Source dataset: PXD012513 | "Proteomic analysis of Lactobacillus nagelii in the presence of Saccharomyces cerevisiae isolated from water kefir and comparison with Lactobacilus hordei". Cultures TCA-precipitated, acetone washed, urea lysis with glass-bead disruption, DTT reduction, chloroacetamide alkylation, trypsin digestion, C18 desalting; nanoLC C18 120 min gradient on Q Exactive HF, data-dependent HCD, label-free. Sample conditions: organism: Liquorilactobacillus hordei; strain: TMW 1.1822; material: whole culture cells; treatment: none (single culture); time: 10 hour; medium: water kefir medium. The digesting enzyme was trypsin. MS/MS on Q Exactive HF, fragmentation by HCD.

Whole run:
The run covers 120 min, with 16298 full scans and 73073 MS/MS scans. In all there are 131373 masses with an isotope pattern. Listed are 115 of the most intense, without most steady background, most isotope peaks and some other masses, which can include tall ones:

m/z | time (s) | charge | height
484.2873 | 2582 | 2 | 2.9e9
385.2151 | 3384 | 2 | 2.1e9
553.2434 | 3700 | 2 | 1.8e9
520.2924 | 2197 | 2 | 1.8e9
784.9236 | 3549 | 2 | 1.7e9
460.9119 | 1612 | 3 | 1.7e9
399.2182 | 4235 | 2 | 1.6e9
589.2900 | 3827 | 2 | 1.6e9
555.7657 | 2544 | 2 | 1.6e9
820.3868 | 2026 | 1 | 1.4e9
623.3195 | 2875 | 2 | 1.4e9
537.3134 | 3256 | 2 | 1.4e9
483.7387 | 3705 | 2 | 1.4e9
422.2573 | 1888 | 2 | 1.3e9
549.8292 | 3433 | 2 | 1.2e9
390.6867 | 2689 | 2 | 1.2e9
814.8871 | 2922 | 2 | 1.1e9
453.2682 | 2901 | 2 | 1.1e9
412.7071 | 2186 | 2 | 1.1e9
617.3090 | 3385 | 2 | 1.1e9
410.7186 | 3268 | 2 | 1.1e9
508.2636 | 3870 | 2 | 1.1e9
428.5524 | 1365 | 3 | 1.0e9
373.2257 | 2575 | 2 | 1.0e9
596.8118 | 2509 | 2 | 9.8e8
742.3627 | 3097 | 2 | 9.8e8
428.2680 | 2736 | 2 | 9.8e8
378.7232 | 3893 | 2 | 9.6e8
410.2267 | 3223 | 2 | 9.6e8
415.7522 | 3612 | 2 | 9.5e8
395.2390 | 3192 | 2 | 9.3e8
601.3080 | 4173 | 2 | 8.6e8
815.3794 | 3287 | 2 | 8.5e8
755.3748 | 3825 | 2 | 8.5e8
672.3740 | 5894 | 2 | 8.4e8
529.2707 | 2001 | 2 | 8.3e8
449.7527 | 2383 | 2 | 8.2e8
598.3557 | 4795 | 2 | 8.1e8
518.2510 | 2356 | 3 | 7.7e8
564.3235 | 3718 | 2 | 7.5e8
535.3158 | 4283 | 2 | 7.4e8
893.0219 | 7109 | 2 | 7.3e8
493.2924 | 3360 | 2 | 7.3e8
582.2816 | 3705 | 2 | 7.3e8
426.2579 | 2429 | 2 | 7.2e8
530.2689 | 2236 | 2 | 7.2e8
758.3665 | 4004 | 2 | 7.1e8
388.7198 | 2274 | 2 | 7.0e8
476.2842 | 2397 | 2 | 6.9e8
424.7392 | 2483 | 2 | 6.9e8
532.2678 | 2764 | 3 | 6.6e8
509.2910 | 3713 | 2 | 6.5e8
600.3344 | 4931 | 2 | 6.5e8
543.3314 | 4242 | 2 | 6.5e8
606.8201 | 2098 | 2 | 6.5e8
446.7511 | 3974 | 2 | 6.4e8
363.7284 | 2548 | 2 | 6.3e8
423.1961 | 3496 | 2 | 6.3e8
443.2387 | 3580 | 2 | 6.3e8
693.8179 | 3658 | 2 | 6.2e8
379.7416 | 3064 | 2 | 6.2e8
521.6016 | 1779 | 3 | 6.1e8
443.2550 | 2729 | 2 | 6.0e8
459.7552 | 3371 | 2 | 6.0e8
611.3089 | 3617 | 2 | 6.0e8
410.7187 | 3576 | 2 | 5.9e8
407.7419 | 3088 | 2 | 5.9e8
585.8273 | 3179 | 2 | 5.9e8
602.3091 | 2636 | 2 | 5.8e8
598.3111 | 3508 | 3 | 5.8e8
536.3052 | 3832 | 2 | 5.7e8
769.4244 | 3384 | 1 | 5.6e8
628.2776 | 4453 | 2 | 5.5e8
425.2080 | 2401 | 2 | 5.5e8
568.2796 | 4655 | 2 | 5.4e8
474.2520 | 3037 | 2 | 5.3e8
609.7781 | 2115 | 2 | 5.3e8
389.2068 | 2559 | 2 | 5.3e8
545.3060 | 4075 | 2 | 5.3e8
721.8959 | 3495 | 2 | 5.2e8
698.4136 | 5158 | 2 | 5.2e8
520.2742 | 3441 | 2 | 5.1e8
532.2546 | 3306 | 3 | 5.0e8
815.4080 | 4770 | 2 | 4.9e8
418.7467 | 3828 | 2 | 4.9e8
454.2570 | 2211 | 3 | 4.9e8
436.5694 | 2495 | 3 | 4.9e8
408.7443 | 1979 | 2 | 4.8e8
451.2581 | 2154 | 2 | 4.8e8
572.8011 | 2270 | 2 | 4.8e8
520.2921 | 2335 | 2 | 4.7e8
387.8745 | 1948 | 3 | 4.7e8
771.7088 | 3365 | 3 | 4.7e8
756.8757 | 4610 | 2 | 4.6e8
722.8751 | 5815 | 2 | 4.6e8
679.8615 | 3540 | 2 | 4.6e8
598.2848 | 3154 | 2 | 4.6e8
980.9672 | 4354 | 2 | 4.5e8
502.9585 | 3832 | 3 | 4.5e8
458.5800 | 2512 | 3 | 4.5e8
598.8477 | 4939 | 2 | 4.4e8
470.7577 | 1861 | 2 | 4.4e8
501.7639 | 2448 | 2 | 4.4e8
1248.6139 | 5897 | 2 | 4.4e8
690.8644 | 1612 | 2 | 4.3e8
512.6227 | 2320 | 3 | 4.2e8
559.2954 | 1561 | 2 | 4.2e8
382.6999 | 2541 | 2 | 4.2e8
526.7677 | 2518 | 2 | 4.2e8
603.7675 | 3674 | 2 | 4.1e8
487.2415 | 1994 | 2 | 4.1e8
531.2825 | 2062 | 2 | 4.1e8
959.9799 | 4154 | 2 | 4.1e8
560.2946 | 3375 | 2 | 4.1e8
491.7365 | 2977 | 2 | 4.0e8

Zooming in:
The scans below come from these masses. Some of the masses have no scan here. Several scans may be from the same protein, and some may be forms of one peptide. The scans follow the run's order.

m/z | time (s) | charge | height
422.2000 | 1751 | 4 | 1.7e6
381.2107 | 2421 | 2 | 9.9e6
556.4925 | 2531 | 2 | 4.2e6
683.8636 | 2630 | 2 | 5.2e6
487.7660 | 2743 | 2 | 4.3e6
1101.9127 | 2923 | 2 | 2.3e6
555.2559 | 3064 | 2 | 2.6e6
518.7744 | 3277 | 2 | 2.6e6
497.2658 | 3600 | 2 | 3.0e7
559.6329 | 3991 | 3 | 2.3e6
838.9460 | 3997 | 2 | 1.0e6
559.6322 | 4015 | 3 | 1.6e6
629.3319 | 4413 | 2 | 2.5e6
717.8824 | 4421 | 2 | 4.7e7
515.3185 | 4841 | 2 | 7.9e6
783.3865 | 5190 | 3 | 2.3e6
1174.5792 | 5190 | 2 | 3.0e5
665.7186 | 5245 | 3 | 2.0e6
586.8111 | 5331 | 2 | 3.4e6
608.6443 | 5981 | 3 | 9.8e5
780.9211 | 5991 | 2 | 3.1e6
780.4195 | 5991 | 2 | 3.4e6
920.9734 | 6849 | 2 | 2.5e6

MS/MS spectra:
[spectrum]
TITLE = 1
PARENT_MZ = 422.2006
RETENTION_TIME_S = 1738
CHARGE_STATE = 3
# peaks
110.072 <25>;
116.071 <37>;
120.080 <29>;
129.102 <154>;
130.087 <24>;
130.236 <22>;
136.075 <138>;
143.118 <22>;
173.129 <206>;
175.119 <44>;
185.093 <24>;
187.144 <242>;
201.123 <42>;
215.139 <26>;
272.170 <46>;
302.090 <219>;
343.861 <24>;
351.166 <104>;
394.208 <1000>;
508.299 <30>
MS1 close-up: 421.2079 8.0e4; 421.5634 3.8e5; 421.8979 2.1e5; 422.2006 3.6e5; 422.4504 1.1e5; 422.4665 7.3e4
Ion assignments: nothing assigned
Putative IDs: none found

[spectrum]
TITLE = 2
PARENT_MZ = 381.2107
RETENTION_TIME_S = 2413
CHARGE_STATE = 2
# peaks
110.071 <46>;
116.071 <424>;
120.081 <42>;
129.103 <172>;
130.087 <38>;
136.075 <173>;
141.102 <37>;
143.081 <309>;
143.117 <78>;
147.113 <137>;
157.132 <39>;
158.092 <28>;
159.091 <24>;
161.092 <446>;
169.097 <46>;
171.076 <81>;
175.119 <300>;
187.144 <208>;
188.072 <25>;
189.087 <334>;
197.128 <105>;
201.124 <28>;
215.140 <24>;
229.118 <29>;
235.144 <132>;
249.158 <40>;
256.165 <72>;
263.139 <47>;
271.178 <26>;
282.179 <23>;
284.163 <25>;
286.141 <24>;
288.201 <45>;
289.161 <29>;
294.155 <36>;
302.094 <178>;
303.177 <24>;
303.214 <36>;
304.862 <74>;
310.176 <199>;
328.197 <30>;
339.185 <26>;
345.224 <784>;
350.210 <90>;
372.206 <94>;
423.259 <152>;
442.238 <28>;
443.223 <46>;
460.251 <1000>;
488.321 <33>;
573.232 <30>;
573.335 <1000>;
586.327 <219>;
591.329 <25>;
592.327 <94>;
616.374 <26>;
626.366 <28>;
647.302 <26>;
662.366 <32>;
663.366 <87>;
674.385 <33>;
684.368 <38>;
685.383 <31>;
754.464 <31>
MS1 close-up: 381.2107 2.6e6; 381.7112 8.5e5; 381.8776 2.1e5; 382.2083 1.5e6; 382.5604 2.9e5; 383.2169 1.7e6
Ion assignments:
  158.092 y1-NH3
  161.092 a2
  171.076 b2-H2O
  175.119 y1
  187.144 internal TI-CO
  189.087 b2
  197.128 internal TI-H2O
  201.124 internal ID-CO
  215.140 internal TI
  229.118 internal ID
  271.178 y2-NH3
  284.163 b3-H2O
  286.141 internal IDG
  288.201 y2
  328.197 y3-NH3
  345.224 y3
  372.206 p-H2O^2
  442.238 y4-H2O
  443.223 y4-NH3
  460.251 y4
  573.335 y5
  674.385 y6
Putative IDs:
1. STIDGLR (99%)
Protein: PTS N-acetylgalactosamine transporter subunit IID (BSQ49_04075, A0A3S6QNL0, Liquorilactobacillus hordei)

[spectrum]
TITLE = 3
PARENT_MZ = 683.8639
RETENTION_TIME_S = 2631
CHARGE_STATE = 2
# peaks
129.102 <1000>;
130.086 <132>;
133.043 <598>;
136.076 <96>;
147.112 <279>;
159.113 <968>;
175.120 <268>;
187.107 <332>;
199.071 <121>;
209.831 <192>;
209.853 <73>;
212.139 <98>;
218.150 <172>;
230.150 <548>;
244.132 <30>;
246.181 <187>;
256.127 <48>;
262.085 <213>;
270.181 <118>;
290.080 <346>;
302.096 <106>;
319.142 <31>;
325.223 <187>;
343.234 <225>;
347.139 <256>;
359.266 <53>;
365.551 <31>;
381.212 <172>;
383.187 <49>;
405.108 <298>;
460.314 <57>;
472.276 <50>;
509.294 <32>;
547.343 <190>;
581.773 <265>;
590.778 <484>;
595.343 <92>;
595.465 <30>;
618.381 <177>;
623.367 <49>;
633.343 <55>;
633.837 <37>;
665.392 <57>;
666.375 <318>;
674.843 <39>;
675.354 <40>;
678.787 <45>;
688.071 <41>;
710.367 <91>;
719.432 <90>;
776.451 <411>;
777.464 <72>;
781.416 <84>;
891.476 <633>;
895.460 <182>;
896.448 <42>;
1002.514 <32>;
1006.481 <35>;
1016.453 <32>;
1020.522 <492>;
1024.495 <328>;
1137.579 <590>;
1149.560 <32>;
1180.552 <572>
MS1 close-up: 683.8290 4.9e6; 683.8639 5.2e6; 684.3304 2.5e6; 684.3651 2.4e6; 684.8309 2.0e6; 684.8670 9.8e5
Ion assignments:
  129.102 y1-H2O
  130.086 y1-NH3
  136.076 immonium Y
  147.112 y1
  212.139 b2-H2O
  218.150 y2
  230.150 b2
  325.223 b3-H2O
  343.234 b3
  381.212 y3
  472.276 b4
  595.343 y5
  633.343 y11^2
  675.354 p-NH3^2
  710.367 y6
  781.416 y7
  895.460 y8
  1006.481 y9-H2O
  1024.495 y9
  1137.579 y10
  1149.560 b10
Putative IDs:
1. TKLENADTLYAK (99%)
Protein: Ribosome biogenesis GTPase YqeH (BSQ49_07870, A0A3Q8CCL2, Liquorilactobacillus hordei)
Further peaks fit a co-eluting peptide: SVC[Carbamidomethyl]EDGTASTIVK/2 at m/z 683.83, with b2 187.107, y2 246.181, b3 347.139, y3 359.266, y4 460.314, y5 547.343, y6 618.381, y7 719.432, y8 776.451, y9 891.476, y10 1020.522, y11 1180.552

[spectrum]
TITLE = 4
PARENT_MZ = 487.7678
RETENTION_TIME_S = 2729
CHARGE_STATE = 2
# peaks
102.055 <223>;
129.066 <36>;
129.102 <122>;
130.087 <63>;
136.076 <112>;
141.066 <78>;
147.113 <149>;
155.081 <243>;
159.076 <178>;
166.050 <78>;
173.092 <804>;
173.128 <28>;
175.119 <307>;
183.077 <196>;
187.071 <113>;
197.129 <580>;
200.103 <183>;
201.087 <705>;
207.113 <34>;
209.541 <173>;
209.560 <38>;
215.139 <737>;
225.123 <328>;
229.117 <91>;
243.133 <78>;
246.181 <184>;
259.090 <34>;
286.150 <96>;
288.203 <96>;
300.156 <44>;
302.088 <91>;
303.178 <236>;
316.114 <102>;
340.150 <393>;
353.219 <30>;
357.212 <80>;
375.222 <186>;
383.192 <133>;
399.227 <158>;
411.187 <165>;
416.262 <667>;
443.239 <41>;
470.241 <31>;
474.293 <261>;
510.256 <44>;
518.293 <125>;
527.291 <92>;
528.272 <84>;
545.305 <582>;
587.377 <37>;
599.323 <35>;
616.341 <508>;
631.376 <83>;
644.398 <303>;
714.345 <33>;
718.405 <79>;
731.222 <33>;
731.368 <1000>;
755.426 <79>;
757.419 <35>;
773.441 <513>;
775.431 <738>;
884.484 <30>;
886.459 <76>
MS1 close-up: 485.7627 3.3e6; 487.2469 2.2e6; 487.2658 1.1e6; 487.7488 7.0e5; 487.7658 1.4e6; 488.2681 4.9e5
Ion assignments:
  102.055 immonium E
  175.119 y1
  183.077 b2-NH3
  200.103 b2
  288.203 y2
  443.239 y8-H2O^2
  518.293 y4
  631.376 y5
  718.405 y6
  757.419 y7-H2O
  775.431 y7
  886.459 y8-NH3
Putative IDs:
1. AQGSLTELR (90%)
Protein: Multidrug ABC transporter ATP-binding protein (BSQ49_07980, A0A3S6QQ29, Liquorilactobacillus hordei)
Further peaks fit a co-eluting peptide: AEEGIVEVK/2 at m/z 487.26, with y1 147.113, b2 201.087, y2 246.181, y3 375.222, y4 474.293, y5 587.377, y6 644.398, y7 773.441

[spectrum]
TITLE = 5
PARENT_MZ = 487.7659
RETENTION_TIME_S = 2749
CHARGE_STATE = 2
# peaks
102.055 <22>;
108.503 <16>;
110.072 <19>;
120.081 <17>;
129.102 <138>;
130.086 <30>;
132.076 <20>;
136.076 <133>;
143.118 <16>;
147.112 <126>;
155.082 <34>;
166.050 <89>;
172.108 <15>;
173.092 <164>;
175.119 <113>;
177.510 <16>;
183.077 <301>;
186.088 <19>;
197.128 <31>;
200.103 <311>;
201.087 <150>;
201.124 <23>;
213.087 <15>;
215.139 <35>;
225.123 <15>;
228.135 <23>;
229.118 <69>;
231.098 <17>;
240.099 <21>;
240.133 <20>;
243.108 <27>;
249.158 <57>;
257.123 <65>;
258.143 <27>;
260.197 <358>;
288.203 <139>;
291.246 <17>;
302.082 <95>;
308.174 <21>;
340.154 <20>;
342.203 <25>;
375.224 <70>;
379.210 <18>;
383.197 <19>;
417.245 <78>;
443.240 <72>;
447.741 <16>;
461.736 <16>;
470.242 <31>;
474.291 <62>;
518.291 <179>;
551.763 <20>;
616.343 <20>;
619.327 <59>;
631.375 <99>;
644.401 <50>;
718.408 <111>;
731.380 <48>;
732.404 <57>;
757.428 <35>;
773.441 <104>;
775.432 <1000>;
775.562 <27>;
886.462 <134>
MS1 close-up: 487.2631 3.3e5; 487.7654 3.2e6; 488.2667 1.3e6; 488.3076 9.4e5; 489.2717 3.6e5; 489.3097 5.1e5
Same precursor as scan 4 and at about the same time. Shared peaks include that scan's b2, y1, y2, y4, y5, y6 and y7.
Ion assignments:
  102.055 immonium E
  172.108 a2
  175.119 y1
  183.077 b2-NH3
  186.088 internal QG
  197.128 internal LT-H2O
  200.103 b2
  201.124 internal SL
  213.087 internal TE-H2O
  215.139 internal LT
  231.098 internal TE
  240.099 b3-NH3
  240.133 internal GSL-H2O
  257.123 b3
  258.143 internal GSL
  288.203 y2
  379.210 y7-H2O^2
  417.245 y3
  443.240 y8-H2O^2
  518.291 y4
  631.375 y5
  718.408 y6
  775.432 y7
  886.462 y8-NH3
Putative IDs:
1. AQGSLTELR (99%)
Protein: Multidrug ABC transporter ATP-binding protein (BSQ49_07980, A0A3S6QQ29, Liquorilactobacillus hordei)

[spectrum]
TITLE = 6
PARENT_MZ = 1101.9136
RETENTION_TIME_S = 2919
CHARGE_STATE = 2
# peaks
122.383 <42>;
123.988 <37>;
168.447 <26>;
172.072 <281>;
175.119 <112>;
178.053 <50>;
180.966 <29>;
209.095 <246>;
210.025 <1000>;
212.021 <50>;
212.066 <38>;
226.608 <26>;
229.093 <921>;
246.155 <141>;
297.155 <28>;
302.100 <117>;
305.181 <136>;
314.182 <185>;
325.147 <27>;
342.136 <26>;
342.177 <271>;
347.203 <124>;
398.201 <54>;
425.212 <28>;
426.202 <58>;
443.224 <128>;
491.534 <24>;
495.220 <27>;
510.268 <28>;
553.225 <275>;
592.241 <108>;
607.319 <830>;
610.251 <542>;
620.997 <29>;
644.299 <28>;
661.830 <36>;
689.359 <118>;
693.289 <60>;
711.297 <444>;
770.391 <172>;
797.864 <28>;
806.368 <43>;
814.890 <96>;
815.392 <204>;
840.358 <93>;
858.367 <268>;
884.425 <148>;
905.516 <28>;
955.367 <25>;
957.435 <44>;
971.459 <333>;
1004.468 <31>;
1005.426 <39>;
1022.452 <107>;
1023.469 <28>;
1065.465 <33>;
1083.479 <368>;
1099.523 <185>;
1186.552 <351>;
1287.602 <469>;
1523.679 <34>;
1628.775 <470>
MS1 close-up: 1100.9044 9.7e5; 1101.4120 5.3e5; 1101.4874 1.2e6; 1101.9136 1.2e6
Ion assignments: nothing assigned
Putative IDs: unassigned

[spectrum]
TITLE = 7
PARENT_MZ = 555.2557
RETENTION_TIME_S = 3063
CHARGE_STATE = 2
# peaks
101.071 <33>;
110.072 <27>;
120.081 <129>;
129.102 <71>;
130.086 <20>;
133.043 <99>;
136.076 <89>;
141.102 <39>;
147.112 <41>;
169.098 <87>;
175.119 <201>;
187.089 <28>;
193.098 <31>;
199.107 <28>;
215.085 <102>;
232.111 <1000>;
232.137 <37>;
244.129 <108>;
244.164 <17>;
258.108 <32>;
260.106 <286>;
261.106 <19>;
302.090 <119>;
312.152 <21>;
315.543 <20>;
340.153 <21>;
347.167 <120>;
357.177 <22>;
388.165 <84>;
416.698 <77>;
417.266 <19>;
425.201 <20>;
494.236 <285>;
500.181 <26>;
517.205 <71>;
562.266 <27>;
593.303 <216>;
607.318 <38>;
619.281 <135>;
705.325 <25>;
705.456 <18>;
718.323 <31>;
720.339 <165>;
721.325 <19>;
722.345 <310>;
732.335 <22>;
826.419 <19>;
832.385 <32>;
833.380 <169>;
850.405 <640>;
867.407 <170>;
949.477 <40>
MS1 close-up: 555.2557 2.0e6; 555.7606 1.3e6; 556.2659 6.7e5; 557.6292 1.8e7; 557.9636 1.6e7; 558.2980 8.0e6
Ion assignments:
  101.071 immonium Q
  120.081 immonium F
  133.043 a1
  175.119 y1
  232.111 a2
  258.108 internal QE
  260.106 b2
  347.167 y3
  357.177 internal VQE
  388.165 b3
  416.698 y7-H2O^2
  494.236 y4
  500.181 b4-NH3
  517.205 b4
  593.303 y5
  705.325 y6-NH3
  722.345 y6
  833.380 y7-NH3
  850.405 y7
  949.477 y8
Putative IDs:
1. C[Carbamidomethyl]VQEVFGDR (99%)
Protein: 5-oxoprolinase subunit A (pxpA, A0A3S6QLZ0, Liquorilactobacillus hordei)

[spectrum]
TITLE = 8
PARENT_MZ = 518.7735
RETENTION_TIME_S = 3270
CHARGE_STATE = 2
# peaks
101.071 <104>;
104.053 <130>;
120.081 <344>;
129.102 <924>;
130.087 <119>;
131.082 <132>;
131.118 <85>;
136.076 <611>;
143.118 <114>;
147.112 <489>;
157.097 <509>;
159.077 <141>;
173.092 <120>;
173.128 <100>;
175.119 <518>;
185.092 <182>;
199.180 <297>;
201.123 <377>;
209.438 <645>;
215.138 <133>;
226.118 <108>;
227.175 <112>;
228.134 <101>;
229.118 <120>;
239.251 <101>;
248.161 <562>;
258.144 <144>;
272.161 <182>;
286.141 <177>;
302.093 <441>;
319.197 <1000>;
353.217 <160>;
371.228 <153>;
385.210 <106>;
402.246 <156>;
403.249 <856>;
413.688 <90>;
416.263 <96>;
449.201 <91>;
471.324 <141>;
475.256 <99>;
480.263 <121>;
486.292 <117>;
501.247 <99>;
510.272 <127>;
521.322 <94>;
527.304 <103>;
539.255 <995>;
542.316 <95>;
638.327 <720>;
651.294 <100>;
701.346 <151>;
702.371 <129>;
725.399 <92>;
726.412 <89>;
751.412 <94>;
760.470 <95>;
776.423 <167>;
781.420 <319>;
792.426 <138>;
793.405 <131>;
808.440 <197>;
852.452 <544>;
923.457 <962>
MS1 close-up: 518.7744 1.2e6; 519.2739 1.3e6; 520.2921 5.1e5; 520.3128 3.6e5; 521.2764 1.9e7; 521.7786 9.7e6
Ion assignments:
  136.076 immonium Y
  175.119 y1
  201.123 a2
  229.118 b2
  258.144 a3
  286.141 b3
  385.210 internal N[Deamidated]GLV
  539.255 y5
  638.327 y6
  751.412 y7
  808.440 y8
  923.457 y9
Putative IDs:
1. IN[Deamidated]GLVGGYSR (99%)
Protein: Multidrug ABC transporter ATP-binding protein (BSQ49_07980, A0A3S6QQ29, Liquorilactobacillus hordei)

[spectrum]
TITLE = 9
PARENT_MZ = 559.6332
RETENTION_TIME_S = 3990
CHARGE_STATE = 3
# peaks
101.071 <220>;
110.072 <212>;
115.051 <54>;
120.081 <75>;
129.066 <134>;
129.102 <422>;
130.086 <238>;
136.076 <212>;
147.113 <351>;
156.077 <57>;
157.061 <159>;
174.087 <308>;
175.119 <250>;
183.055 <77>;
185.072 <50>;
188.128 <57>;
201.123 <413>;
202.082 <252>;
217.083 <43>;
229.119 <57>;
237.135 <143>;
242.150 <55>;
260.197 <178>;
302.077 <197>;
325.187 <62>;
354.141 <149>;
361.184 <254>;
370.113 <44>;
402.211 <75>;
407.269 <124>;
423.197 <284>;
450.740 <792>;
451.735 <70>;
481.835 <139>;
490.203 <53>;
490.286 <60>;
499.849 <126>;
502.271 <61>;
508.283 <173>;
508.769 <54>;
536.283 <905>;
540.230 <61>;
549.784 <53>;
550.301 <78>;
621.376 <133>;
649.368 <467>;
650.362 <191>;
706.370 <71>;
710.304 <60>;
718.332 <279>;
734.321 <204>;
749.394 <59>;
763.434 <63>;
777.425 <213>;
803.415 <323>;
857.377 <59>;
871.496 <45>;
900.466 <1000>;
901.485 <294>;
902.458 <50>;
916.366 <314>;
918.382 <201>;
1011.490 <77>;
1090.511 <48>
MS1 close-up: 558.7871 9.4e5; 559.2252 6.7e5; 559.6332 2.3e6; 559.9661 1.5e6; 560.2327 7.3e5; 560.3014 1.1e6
Ion assignments:
  101.071 immonium Q
  110.072 immonium H
  129.102 y1-H2O
  130.086 y1-NH3
  147.113 y1
  217.083 internal SE
  237.135 b2
  242.150 internal LQ
  260.197 y2
  325.187 b6^2
  402.211 y7^2
  423.197 b4
  450.740 y8^2
  490.286 y4
  536.283 b5
  540.230 internal PPSEE
  621.376 a6
  649.368 b6
  777.425 b7
  803.415 y7
  900.466 y8
  1011.490 y9-NH3
Putative IDs:
1. HVGELLQPPSEETLK (99%)
Protein: Ribosome biogenesis GTPase YqeH (BSQ49_07870, A0A3Q8CCL2, Liquorilactobacillus hordei)

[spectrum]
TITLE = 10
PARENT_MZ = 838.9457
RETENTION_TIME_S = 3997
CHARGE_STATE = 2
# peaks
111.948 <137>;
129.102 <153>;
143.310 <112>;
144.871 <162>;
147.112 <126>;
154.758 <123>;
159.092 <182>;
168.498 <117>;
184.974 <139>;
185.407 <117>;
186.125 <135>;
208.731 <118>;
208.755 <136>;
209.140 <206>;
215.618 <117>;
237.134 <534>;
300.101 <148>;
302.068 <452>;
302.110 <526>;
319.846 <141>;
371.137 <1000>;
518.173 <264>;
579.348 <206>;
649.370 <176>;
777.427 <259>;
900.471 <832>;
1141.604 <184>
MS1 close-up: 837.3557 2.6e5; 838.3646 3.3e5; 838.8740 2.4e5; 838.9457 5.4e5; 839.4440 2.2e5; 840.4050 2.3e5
Same neutral mass as scan 9, at another charge and at about the same time. The peaks in common include that scan's b2, b6, b7, y1 and y8.
Ion assignments:
  129.102 y1-H2O
  147.112 y1
  209.140 a2
  237.134 b2
  649.370 b6
  777.427 b7
  900.471 y8
  1141.604 y10
Putative IDs:
1. HVGELLQPPSEETLK (90%)
Protein: Ribosome biogenesis GTPase YqeH (BSQ49_07870, A0A3Q8CCL2, Liquorilactobacillus hordei)

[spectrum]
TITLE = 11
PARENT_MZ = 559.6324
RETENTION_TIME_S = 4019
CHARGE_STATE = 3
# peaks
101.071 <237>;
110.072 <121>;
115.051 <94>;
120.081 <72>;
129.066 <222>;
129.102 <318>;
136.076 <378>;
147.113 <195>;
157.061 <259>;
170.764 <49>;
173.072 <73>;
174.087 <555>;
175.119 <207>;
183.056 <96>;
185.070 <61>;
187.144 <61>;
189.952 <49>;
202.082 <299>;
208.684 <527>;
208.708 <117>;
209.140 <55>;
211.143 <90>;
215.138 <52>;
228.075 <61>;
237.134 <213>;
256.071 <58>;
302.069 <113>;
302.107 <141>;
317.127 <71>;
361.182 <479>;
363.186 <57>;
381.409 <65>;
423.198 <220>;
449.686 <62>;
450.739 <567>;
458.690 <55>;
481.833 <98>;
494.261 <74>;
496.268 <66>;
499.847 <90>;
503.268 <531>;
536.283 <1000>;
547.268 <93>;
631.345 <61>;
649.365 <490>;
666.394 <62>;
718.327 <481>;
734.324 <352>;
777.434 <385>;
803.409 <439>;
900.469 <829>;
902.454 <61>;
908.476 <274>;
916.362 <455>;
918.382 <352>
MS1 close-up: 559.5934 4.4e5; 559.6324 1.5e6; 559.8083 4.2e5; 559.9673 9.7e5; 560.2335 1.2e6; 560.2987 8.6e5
Same neutral mass as scan 10, at another charge and at about the same time. Shared peaks include that scan's b2, b6, b7, y1 and y8.
Ion assignments:
  101.071 immonium Q
  110.072 immonium H
  129.102 y1-H2O
  147.113 y1
  209.140 a2
  237.134 b2
  423.198 b4
  450.739 y8^2
  536.283 b5
  631.345 b6-H2O
  649.365 b6
  777.434 b7
  803.409 y7
  900.469 y8
Putative IDs:
1. HVGELLQPPSEETLK (99%)
Protein: Ribosome biogenesis GTPase YqeH (BSQ49_07870, A0A3Q8CCL2, Liquorilactobacillus hordei)

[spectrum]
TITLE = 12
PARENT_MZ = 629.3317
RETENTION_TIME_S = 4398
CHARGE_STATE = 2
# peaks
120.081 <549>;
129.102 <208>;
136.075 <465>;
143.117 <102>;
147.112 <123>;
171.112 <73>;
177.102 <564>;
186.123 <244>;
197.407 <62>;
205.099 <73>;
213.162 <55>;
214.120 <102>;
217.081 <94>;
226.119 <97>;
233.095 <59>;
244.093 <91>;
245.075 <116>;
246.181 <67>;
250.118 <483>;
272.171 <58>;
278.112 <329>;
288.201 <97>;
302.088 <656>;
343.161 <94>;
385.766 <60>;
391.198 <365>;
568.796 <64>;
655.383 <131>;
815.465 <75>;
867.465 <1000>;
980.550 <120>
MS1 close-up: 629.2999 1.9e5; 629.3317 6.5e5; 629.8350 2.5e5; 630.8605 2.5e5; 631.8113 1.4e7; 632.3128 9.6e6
Ion assignments:
  136.075 immonium Y
  250.118 a2
  272.171 y2
  278.112 b2
  391.198 b3
  655.383 y6
  867.465 y8
  980.550 y9
Putative IDs:
1. NYLPDGNLVPR (90%)
Protein: 5-oxoprolinase subunit A (pxpA, A0A3S6QLZ0, Liquorilactobacillus hordei)

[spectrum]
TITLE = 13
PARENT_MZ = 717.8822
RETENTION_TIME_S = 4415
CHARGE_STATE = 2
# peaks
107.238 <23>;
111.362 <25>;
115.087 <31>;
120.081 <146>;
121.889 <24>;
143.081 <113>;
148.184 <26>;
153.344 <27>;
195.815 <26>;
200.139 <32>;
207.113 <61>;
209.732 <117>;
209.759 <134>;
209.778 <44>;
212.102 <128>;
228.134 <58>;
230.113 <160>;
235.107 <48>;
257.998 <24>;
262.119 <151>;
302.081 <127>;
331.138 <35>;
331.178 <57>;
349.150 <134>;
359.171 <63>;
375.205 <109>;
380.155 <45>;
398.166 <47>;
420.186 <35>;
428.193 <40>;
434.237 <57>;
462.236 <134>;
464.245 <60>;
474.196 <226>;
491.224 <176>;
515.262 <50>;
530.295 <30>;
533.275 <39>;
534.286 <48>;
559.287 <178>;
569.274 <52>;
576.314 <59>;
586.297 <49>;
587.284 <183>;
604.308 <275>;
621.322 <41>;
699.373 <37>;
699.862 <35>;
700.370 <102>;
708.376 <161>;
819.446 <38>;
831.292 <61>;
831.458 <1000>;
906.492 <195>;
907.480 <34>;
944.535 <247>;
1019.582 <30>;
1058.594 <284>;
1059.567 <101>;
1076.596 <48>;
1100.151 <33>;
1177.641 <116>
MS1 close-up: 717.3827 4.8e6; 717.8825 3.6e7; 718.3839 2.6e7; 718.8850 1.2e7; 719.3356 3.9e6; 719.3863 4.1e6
Ion assignments:
  398.166 b4-NH3
  464.245 y4
  530.295 y10-NH3^2
  708.376 p-H2O^2
  819.446 y7
  906.492 y8
  1019.582 y9
  1058.594 y10-H2O
  1059.567 y10-NH3
  1076.596 y10
  1177.641 y11
Putative IDs:
1. QQTGISELITTSR via the M+1 peak (95%)
Protein: Ribosome biogenesis GTPase YqeH (BSQ49_07870, A0A3Q8CCL2, Liquorilactobacillus hordei)

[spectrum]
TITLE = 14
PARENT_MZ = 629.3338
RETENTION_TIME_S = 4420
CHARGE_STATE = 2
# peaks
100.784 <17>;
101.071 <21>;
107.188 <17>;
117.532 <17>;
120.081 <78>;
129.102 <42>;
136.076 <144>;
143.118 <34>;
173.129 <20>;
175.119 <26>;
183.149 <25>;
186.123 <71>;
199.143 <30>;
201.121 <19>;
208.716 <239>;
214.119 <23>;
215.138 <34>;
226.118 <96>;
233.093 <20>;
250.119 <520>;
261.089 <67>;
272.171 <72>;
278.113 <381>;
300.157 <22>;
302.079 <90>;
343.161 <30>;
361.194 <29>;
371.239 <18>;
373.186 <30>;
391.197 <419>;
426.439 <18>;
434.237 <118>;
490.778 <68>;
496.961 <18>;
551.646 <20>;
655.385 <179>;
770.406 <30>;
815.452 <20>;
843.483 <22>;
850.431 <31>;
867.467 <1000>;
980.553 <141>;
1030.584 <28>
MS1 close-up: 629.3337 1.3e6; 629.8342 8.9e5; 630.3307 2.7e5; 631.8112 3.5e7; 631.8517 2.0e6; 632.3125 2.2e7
The same precursor as scan 12 and at about the same time. Recurring here: that scan's b2, b3, y2, y6, y8 and y9.
Ion assignments:
  136.076 immonium Y
  175.119 y1
  250.119 a2
  261.089 b2-NH3
  272.171 y2
  278.113 b2
  371.239 y3
  373.186 b3-H2O
  391.197 b3
  434.237 y8^2
  490.778 y9^2
  655.385 y6
  850.431 y8-NH3
  867.467 y8
  980.553 y9
Putative IDs:
1. NYLPDGNLVPR (99%)
Protein: 5-oxoprolinase subunit A (pxpA, A0A3S6QLZ0, Liquorilactobacillus hordei)

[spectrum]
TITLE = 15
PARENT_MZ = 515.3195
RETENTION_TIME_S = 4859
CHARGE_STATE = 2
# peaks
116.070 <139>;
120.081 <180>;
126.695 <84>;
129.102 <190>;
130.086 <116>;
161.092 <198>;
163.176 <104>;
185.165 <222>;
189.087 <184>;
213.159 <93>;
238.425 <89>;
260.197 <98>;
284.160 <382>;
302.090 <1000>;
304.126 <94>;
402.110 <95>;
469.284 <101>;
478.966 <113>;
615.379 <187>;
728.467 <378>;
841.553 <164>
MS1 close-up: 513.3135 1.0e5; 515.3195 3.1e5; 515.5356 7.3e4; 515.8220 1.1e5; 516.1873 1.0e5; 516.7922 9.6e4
Ion assignments:
  129.102 y1-H2O
  130.086 y1-NH3
  161.092 a2
  189.087 b2
  260.197 y2
  284.160 b3-H2O
  615.379 y5
  728.467 y6
  841.553 y7
Putative IDs:
1. STLINQIIK (99%)
Protein: Ribosome biogenesis GTPase YqeH (BSQ49_07870, A0A3Q8CCL2, Liquorilactobacillus hordei)

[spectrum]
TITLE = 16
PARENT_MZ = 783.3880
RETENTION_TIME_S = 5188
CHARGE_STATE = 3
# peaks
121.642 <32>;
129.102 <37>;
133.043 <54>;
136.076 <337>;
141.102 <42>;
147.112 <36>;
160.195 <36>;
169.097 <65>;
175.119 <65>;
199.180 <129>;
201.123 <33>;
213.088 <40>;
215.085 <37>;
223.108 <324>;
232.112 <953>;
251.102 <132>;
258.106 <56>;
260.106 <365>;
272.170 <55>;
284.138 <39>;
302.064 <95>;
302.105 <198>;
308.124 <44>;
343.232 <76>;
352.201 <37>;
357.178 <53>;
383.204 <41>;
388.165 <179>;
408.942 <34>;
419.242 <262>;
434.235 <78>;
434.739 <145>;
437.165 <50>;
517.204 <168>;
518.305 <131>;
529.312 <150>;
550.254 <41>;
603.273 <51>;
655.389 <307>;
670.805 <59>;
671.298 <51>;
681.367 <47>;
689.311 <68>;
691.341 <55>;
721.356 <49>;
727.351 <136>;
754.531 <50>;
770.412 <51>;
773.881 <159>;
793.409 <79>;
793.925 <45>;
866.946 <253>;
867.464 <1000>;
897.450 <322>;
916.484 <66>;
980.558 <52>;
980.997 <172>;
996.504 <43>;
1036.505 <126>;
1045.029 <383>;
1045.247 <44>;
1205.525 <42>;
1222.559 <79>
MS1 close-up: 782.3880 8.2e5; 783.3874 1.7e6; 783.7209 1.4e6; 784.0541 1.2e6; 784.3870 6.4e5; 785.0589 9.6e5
Relative to scan 14, this peptide measures about 1090.49 Da heavier. The peaks in common include scan 14's y1, y2, y6, y8, y8^2 and y9.
Ion assignments:
  133.043 a1
  136.076 immonium Y
  175.119 y1
  213.088 internal PD
  232.112 a2
  258.106 internal QE
  260.106 b2
  272.170 y2
  357.178 internal VQE
  388.165 b3
  434.235 y8^2
  517.204 b4
  603.273 b10^2
  655.389 y6
  770.412 y7
  793.409 y14^2
  866.946 y15^2
  867.464 y8
  916.484 y16^2
  980.558 y9
  980.997 y17^2
  1036.505 y18-NH3^2
  1045.029 y18^2
  1205.525 b10
Putative IDs:
1. C[Carbamidomethyl]VQEVFGDRNYLPDGNLVPR (99%)
Protein: 5-oxoprolinase subunit A (pxpA, A0A3S6QLZ0, Liquorilactobacillus hordei)

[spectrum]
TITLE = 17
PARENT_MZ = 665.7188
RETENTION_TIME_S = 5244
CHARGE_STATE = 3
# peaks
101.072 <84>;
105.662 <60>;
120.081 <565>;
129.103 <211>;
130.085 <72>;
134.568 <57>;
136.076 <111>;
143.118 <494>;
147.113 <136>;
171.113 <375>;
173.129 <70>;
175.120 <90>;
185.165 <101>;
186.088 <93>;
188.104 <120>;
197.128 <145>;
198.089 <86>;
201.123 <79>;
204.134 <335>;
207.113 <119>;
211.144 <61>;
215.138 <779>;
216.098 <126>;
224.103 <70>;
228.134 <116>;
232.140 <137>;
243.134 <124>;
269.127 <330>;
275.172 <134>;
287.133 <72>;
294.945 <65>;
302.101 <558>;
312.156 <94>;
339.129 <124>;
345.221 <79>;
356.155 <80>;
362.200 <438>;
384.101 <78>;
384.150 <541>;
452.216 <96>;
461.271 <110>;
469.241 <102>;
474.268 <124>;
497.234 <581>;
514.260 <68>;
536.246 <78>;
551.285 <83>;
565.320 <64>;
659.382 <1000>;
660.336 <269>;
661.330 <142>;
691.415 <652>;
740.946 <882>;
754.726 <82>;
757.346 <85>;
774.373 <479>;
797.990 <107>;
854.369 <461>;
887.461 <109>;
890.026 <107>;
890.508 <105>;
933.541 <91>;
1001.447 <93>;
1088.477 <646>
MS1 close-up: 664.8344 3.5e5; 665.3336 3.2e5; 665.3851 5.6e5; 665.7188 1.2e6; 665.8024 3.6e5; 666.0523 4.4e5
Ion assignments:
  101.072 a1
  129.103 y1-H2O
  130.085 y1-NH3
  143.118 internal GL-CO
  147.113 y1
  171.113 internal GL
  186.088 internal AN
  188.104 a2
  197.128 internal PV
  198.089 b2-H2O
  204.134 y2
  216.098 b2
  228.134 internal NI
  269.127 b3-H2O
  275.172 y3
  287.133 b3
  312.156 internal PVD
  362.200 y4
  384.150 b4-NH3
  461.271 y5
  497.234 b5-NH3
  514.260 b5
  659.382 p-H2O^3
  691.415 y14^2
  740.946 y15^2
  890.026 y18^2
  933.541 y19^2
Putative IDs:
1. QSANIVGLRPVDVALVSAGK via the M+1 peak (99%)
Protein: Ribosome biogenesis GTPase YqeH (BSQ49_07870, A0A3Q8CCL2, Liquorilactobacillus hordei)

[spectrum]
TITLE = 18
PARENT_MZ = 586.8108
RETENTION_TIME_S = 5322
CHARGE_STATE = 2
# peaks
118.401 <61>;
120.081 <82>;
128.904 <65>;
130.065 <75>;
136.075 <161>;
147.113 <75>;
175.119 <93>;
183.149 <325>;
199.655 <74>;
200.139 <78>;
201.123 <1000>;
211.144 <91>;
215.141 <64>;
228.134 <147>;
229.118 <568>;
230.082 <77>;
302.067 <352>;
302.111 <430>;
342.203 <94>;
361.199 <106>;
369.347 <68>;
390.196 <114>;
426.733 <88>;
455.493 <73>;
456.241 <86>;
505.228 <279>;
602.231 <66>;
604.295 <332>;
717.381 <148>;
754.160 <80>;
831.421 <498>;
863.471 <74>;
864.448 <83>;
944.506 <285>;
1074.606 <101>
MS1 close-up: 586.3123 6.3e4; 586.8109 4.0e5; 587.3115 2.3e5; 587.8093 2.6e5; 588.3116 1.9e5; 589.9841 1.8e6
Ion assignments:
  147.113 y1
  200.139 internal LN-CO
  201.123 a2
  228.134 internal LN
  229.118 b2
  342.203 b3
  390.196 y3
  456.241 b4
  505.228 y4
  604.295 y5
  717.381 y6
  831.421 y7
  944.506 y8
Putative IDs:
1. DLLNLVDNEK (99%)
Protein: Multidrug ABC transporter ATP-binding protein (BSQ49_07980, A0A3S6QQ29, Liquorilactobacillus hordei)

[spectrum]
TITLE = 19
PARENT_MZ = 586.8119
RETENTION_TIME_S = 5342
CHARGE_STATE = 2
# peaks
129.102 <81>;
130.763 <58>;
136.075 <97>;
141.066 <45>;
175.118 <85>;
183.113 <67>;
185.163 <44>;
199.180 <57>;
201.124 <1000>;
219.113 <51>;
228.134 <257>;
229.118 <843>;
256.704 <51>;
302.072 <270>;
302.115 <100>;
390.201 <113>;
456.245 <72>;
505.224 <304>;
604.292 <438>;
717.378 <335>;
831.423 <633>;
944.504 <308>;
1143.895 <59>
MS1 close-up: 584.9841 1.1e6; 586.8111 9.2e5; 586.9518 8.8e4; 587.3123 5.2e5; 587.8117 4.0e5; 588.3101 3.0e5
The same precursor as scan 18 and at about the same time. The peaks in common include that scan's b2, b4, y3, y4, y5, y6, y7 and y8.
Ion assignments:
  129.102 y1-H2O
  201.124 a2
  228.134 internal LN
  229.118 b2
  390.201 y3
  456.245 b4
  505.224 y4
  604.292 y5
  717.378 y6
  831.423 y7
  944.504 y8
Putative IDs:
1. DLLNLVDNEK (99%)
Protein: Multidrug ABC transporter ATP-binding protein (BSQ49_07980, A0A3S6QQ29, Liquorilactobacillus hordei)

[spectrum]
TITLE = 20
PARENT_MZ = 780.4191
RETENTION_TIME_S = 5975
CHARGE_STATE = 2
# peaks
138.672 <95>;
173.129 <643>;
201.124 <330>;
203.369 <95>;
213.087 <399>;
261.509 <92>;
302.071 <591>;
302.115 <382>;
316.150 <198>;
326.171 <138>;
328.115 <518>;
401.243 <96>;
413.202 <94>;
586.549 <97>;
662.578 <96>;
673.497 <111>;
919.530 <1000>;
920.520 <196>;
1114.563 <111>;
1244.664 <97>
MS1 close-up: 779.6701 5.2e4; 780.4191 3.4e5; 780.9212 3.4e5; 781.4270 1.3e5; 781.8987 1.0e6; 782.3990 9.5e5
Ion assignments:
  173.129 a2
  201.124 b2
  213.087 internal DP
  316.150 b3
  326.171 internal IDP
  328.115 internal DPD
  413.202 b4
  919.530 y9
  1244.664 y12
Putative IDs:
1. SIDPDLPIYALAGSK (80%)
Protein: 5-oxoprolinase subunit A (pxpA, A0A3S6QLZ0, Liquorilactobacillus hordei), if the peptide is right

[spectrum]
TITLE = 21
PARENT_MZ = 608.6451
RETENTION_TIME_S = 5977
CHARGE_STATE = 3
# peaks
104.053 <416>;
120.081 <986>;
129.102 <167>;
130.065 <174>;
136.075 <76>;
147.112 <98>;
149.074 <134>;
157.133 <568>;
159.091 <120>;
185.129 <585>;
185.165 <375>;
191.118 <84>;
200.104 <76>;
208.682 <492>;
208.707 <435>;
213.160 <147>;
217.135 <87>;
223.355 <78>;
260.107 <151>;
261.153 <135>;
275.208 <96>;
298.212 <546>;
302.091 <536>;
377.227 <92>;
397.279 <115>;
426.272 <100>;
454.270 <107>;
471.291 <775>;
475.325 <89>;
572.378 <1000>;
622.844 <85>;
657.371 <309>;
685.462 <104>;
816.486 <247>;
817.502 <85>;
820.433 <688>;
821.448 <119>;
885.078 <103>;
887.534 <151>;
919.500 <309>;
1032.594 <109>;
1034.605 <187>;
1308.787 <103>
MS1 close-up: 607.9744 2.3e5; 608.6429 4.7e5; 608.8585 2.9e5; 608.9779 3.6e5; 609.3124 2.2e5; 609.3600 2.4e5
Ion assignments:
  104.053 immonium M
  120.081 immonium F
  129.102 y1-H2O
  147.112 y1
  159.091 immonium W
  260.107 b2
  275.208 y2
  426.272 internal PSLK
  475.325 y4
  572.378 y5
  685.462 y6
  887.534 y8
  1034.605 y9
Putative IDs:
1. MQADGWTFAMIPSLKK (99%)
Protein: PTS N-acetylgalactosamine transporter subunit IID (BSQ49_04075, A0A3S6QNL0, Liquorilactobacillus hordei)

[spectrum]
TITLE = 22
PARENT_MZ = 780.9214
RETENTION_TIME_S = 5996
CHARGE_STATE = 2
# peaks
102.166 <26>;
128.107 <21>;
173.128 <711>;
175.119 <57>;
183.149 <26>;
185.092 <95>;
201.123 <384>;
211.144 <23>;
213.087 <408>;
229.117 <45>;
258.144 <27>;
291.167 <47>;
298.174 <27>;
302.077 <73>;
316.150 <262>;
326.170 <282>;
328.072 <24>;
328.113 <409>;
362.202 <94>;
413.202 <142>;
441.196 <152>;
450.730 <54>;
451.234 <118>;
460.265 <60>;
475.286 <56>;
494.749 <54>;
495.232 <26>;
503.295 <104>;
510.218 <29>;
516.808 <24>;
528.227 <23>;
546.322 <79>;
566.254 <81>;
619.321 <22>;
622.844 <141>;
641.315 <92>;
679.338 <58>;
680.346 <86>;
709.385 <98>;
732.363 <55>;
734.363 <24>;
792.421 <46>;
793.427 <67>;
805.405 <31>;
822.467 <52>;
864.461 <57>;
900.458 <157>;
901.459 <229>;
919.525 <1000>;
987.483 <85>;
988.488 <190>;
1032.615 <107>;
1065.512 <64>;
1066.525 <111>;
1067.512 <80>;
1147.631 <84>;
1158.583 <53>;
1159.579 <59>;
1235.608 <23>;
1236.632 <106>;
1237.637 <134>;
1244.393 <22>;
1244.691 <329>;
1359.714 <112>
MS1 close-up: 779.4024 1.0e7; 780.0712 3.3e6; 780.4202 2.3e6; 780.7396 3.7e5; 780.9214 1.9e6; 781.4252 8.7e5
Ion assignments:
  173.128 a2
  183.149 internal LP-CO
  185.092 internal DP-CO
  201.123 b2
  211.144 internal LP
  213.087 internal DP
  229.117 internal ID
  291.167 y3
  316.150 b3
  326.170 internal IDP
  328.113 internal DPD
  362.202 y4
  413.202 b4
  441.196 internal IDPD
  460.265 y9^2
  475.286 y5
  510.218 b5-H2O
  516.808 y10^2
  528.227 b5
  546.322 y6
  622.844 y12^2
  641.315 b6
  709.385 y7
  822.467 y8
  919.525 y9
  1032.615 y10
  1147.631 y11
  1244.691 y12
  1359.714 y13
Putative IDs:
1. SIDPDLPIYALAGSK via the M+1 peak (99%)
Protein: 5-oxoprolinase subunit A (pxpA, A0A3S6QLZ0, Liquorilactobacillus hordei)

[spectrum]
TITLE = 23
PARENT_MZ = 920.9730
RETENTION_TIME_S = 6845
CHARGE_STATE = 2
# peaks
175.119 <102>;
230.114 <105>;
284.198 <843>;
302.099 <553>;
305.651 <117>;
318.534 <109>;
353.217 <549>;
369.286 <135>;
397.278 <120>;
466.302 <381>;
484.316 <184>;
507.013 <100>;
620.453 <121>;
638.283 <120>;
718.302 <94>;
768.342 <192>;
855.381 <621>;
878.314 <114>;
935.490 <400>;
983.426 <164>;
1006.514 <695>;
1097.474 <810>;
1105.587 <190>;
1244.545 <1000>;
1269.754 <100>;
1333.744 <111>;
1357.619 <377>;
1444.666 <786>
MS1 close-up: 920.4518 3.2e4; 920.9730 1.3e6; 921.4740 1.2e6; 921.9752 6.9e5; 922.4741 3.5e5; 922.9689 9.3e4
Ion assignments:
  175.119 y1
  284.198 b3
  369.286 a4
  397.278 b4
  466.302 b5-H2O
  484.316 b5
  768.342 y6
  855.381 y7
  983.426 y8
  1097.474 y9
  1244.545 y10
  1357.619 y11
  1444.666 y12
Putative IDs:
1. LGLLSLFNQSGMNYQR (99%)
Protein: PTS N-acetylgalactosamine transporter subunit IID (BSQ49_04075, A0A3S6QNL0, Liquorilactobacillus hordei)

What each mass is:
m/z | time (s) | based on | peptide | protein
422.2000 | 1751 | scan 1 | unlabelled | -
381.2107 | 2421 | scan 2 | STIDGLR | PTS N-acetylgalactosamine transporter subunit IID (A0A3S6QNL0)
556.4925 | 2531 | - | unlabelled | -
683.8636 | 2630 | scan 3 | TKLENADTLYAK | Ribosome biogenesis GTPase YqeH (A0A3Q8CCL2)
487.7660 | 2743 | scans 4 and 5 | AQGSLTELR | Multidrug ABC transporter ATP-binding protein (A0A3S6QQ29)
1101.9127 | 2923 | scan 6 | unlabelled | -
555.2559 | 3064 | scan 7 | C[Carbamidomethyl]VQEVFGDR | pxpA
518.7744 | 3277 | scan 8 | IN[Deamidated]GLVGGYSR | Multidrug ABC transporter ATP-binding protein (A0A3S6QQ29)
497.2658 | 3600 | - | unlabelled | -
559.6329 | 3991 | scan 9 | HVGELLQPPSEETLK | Ribosome biogenesis GTPase YqeH (A0A3Q8CCL2)
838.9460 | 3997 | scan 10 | HVGELLQPPSEETLK | Ribosome biogenesis GTPase YqeH (A0A3Q8CCL2)
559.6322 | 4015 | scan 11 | HVGELLQPPSEETLK | Ribosome biogenesis GTPase YqeH (A0A3Q8CCL2)
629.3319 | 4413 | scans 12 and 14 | NYLPDGNLVPR | pxpA
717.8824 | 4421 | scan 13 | QQTGISELITTSR via the M+1 peak | Ribosome biogenesis GTPase YqeH (A0A3Q8CCL2)
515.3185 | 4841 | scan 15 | STLINQIIK | Ribosome biogenesis GTPase YqeH (A0A3Q8CCL2)
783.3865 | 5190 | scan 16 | C[Carbamidomethyl]VQEVFGDRNYLPDGNLVPR | pxpA
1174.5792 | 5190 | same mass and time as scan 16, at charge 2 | C[Carbamidomethyl]VQEVFGDRNYLPDGNLVPR | pxpA
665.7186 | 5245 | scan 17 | QSANIVGLRPVDVALVSAGK via the M+1 peak | Ribosome biogenesis GTPase YqeH (A0A3Q8CCL2)
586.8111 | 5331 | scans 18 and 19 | DLLNLVDNEK | Multidrug ABC transporter ATP-binding protein (A0A3S6QQ29)
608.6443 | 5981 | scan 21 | MQADGWTFAMIPSLKK | PTS N-acetylgalactosamine transporter subunit IID (A0A3S6QNL0)
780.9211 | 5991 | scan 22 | SIDPDLPIYALAGSK via the M+1 peak | pxpA
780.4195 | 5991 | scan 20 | SIDPDLPIYALAGSK (uncertain) | pxpA, if the peptide is right
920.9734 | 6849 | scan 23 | LGLLSLFNQSGMNYQR | PTS N-acetylgalactosamine transporter subunit IID (A0A3S6QNL0)

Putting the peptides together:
- Scans 2, 21 and 23: 3 peptides of PTS N-acetylgalactosamine transporter subunit IID (BSQ49_04075, A0A3S6QNL0, Liquorilactobacillus hordei). These scans cover residues 19-50 and 95-101 of its 269 residues.
- Scans 3, 9, 10, 11, 13, 15 and 17: 5 peptides of Ribosome biogenesis GTPase YqeH (BSQ49_07870, A0A3Q8CCL2, Liquorilactobacillus hordei). These scans cover residues 131-150, 181-202 and 295-321 of its 372 residues.
- Scans 4, 5, 8, 18 and 19: 3 peptides of Multidrug ABC transporter ATP-binding protein (BSQ49_07980, A0A3S6QQ29, Liquorilactobacillus hordei). These scans cover residues 5-14, 171-180 and 213-221 of its 246 residues.
- Scans 7, 12, 14, 16 and 22: 4 peptides of 5-oxoprolinase subunit A (pxpA, A0A3S6QLZ0, Liquorilactobacillus hordei). These scans cover residues 133-147 and 159-178 of its 249 residues. Scan 20 may belong here too.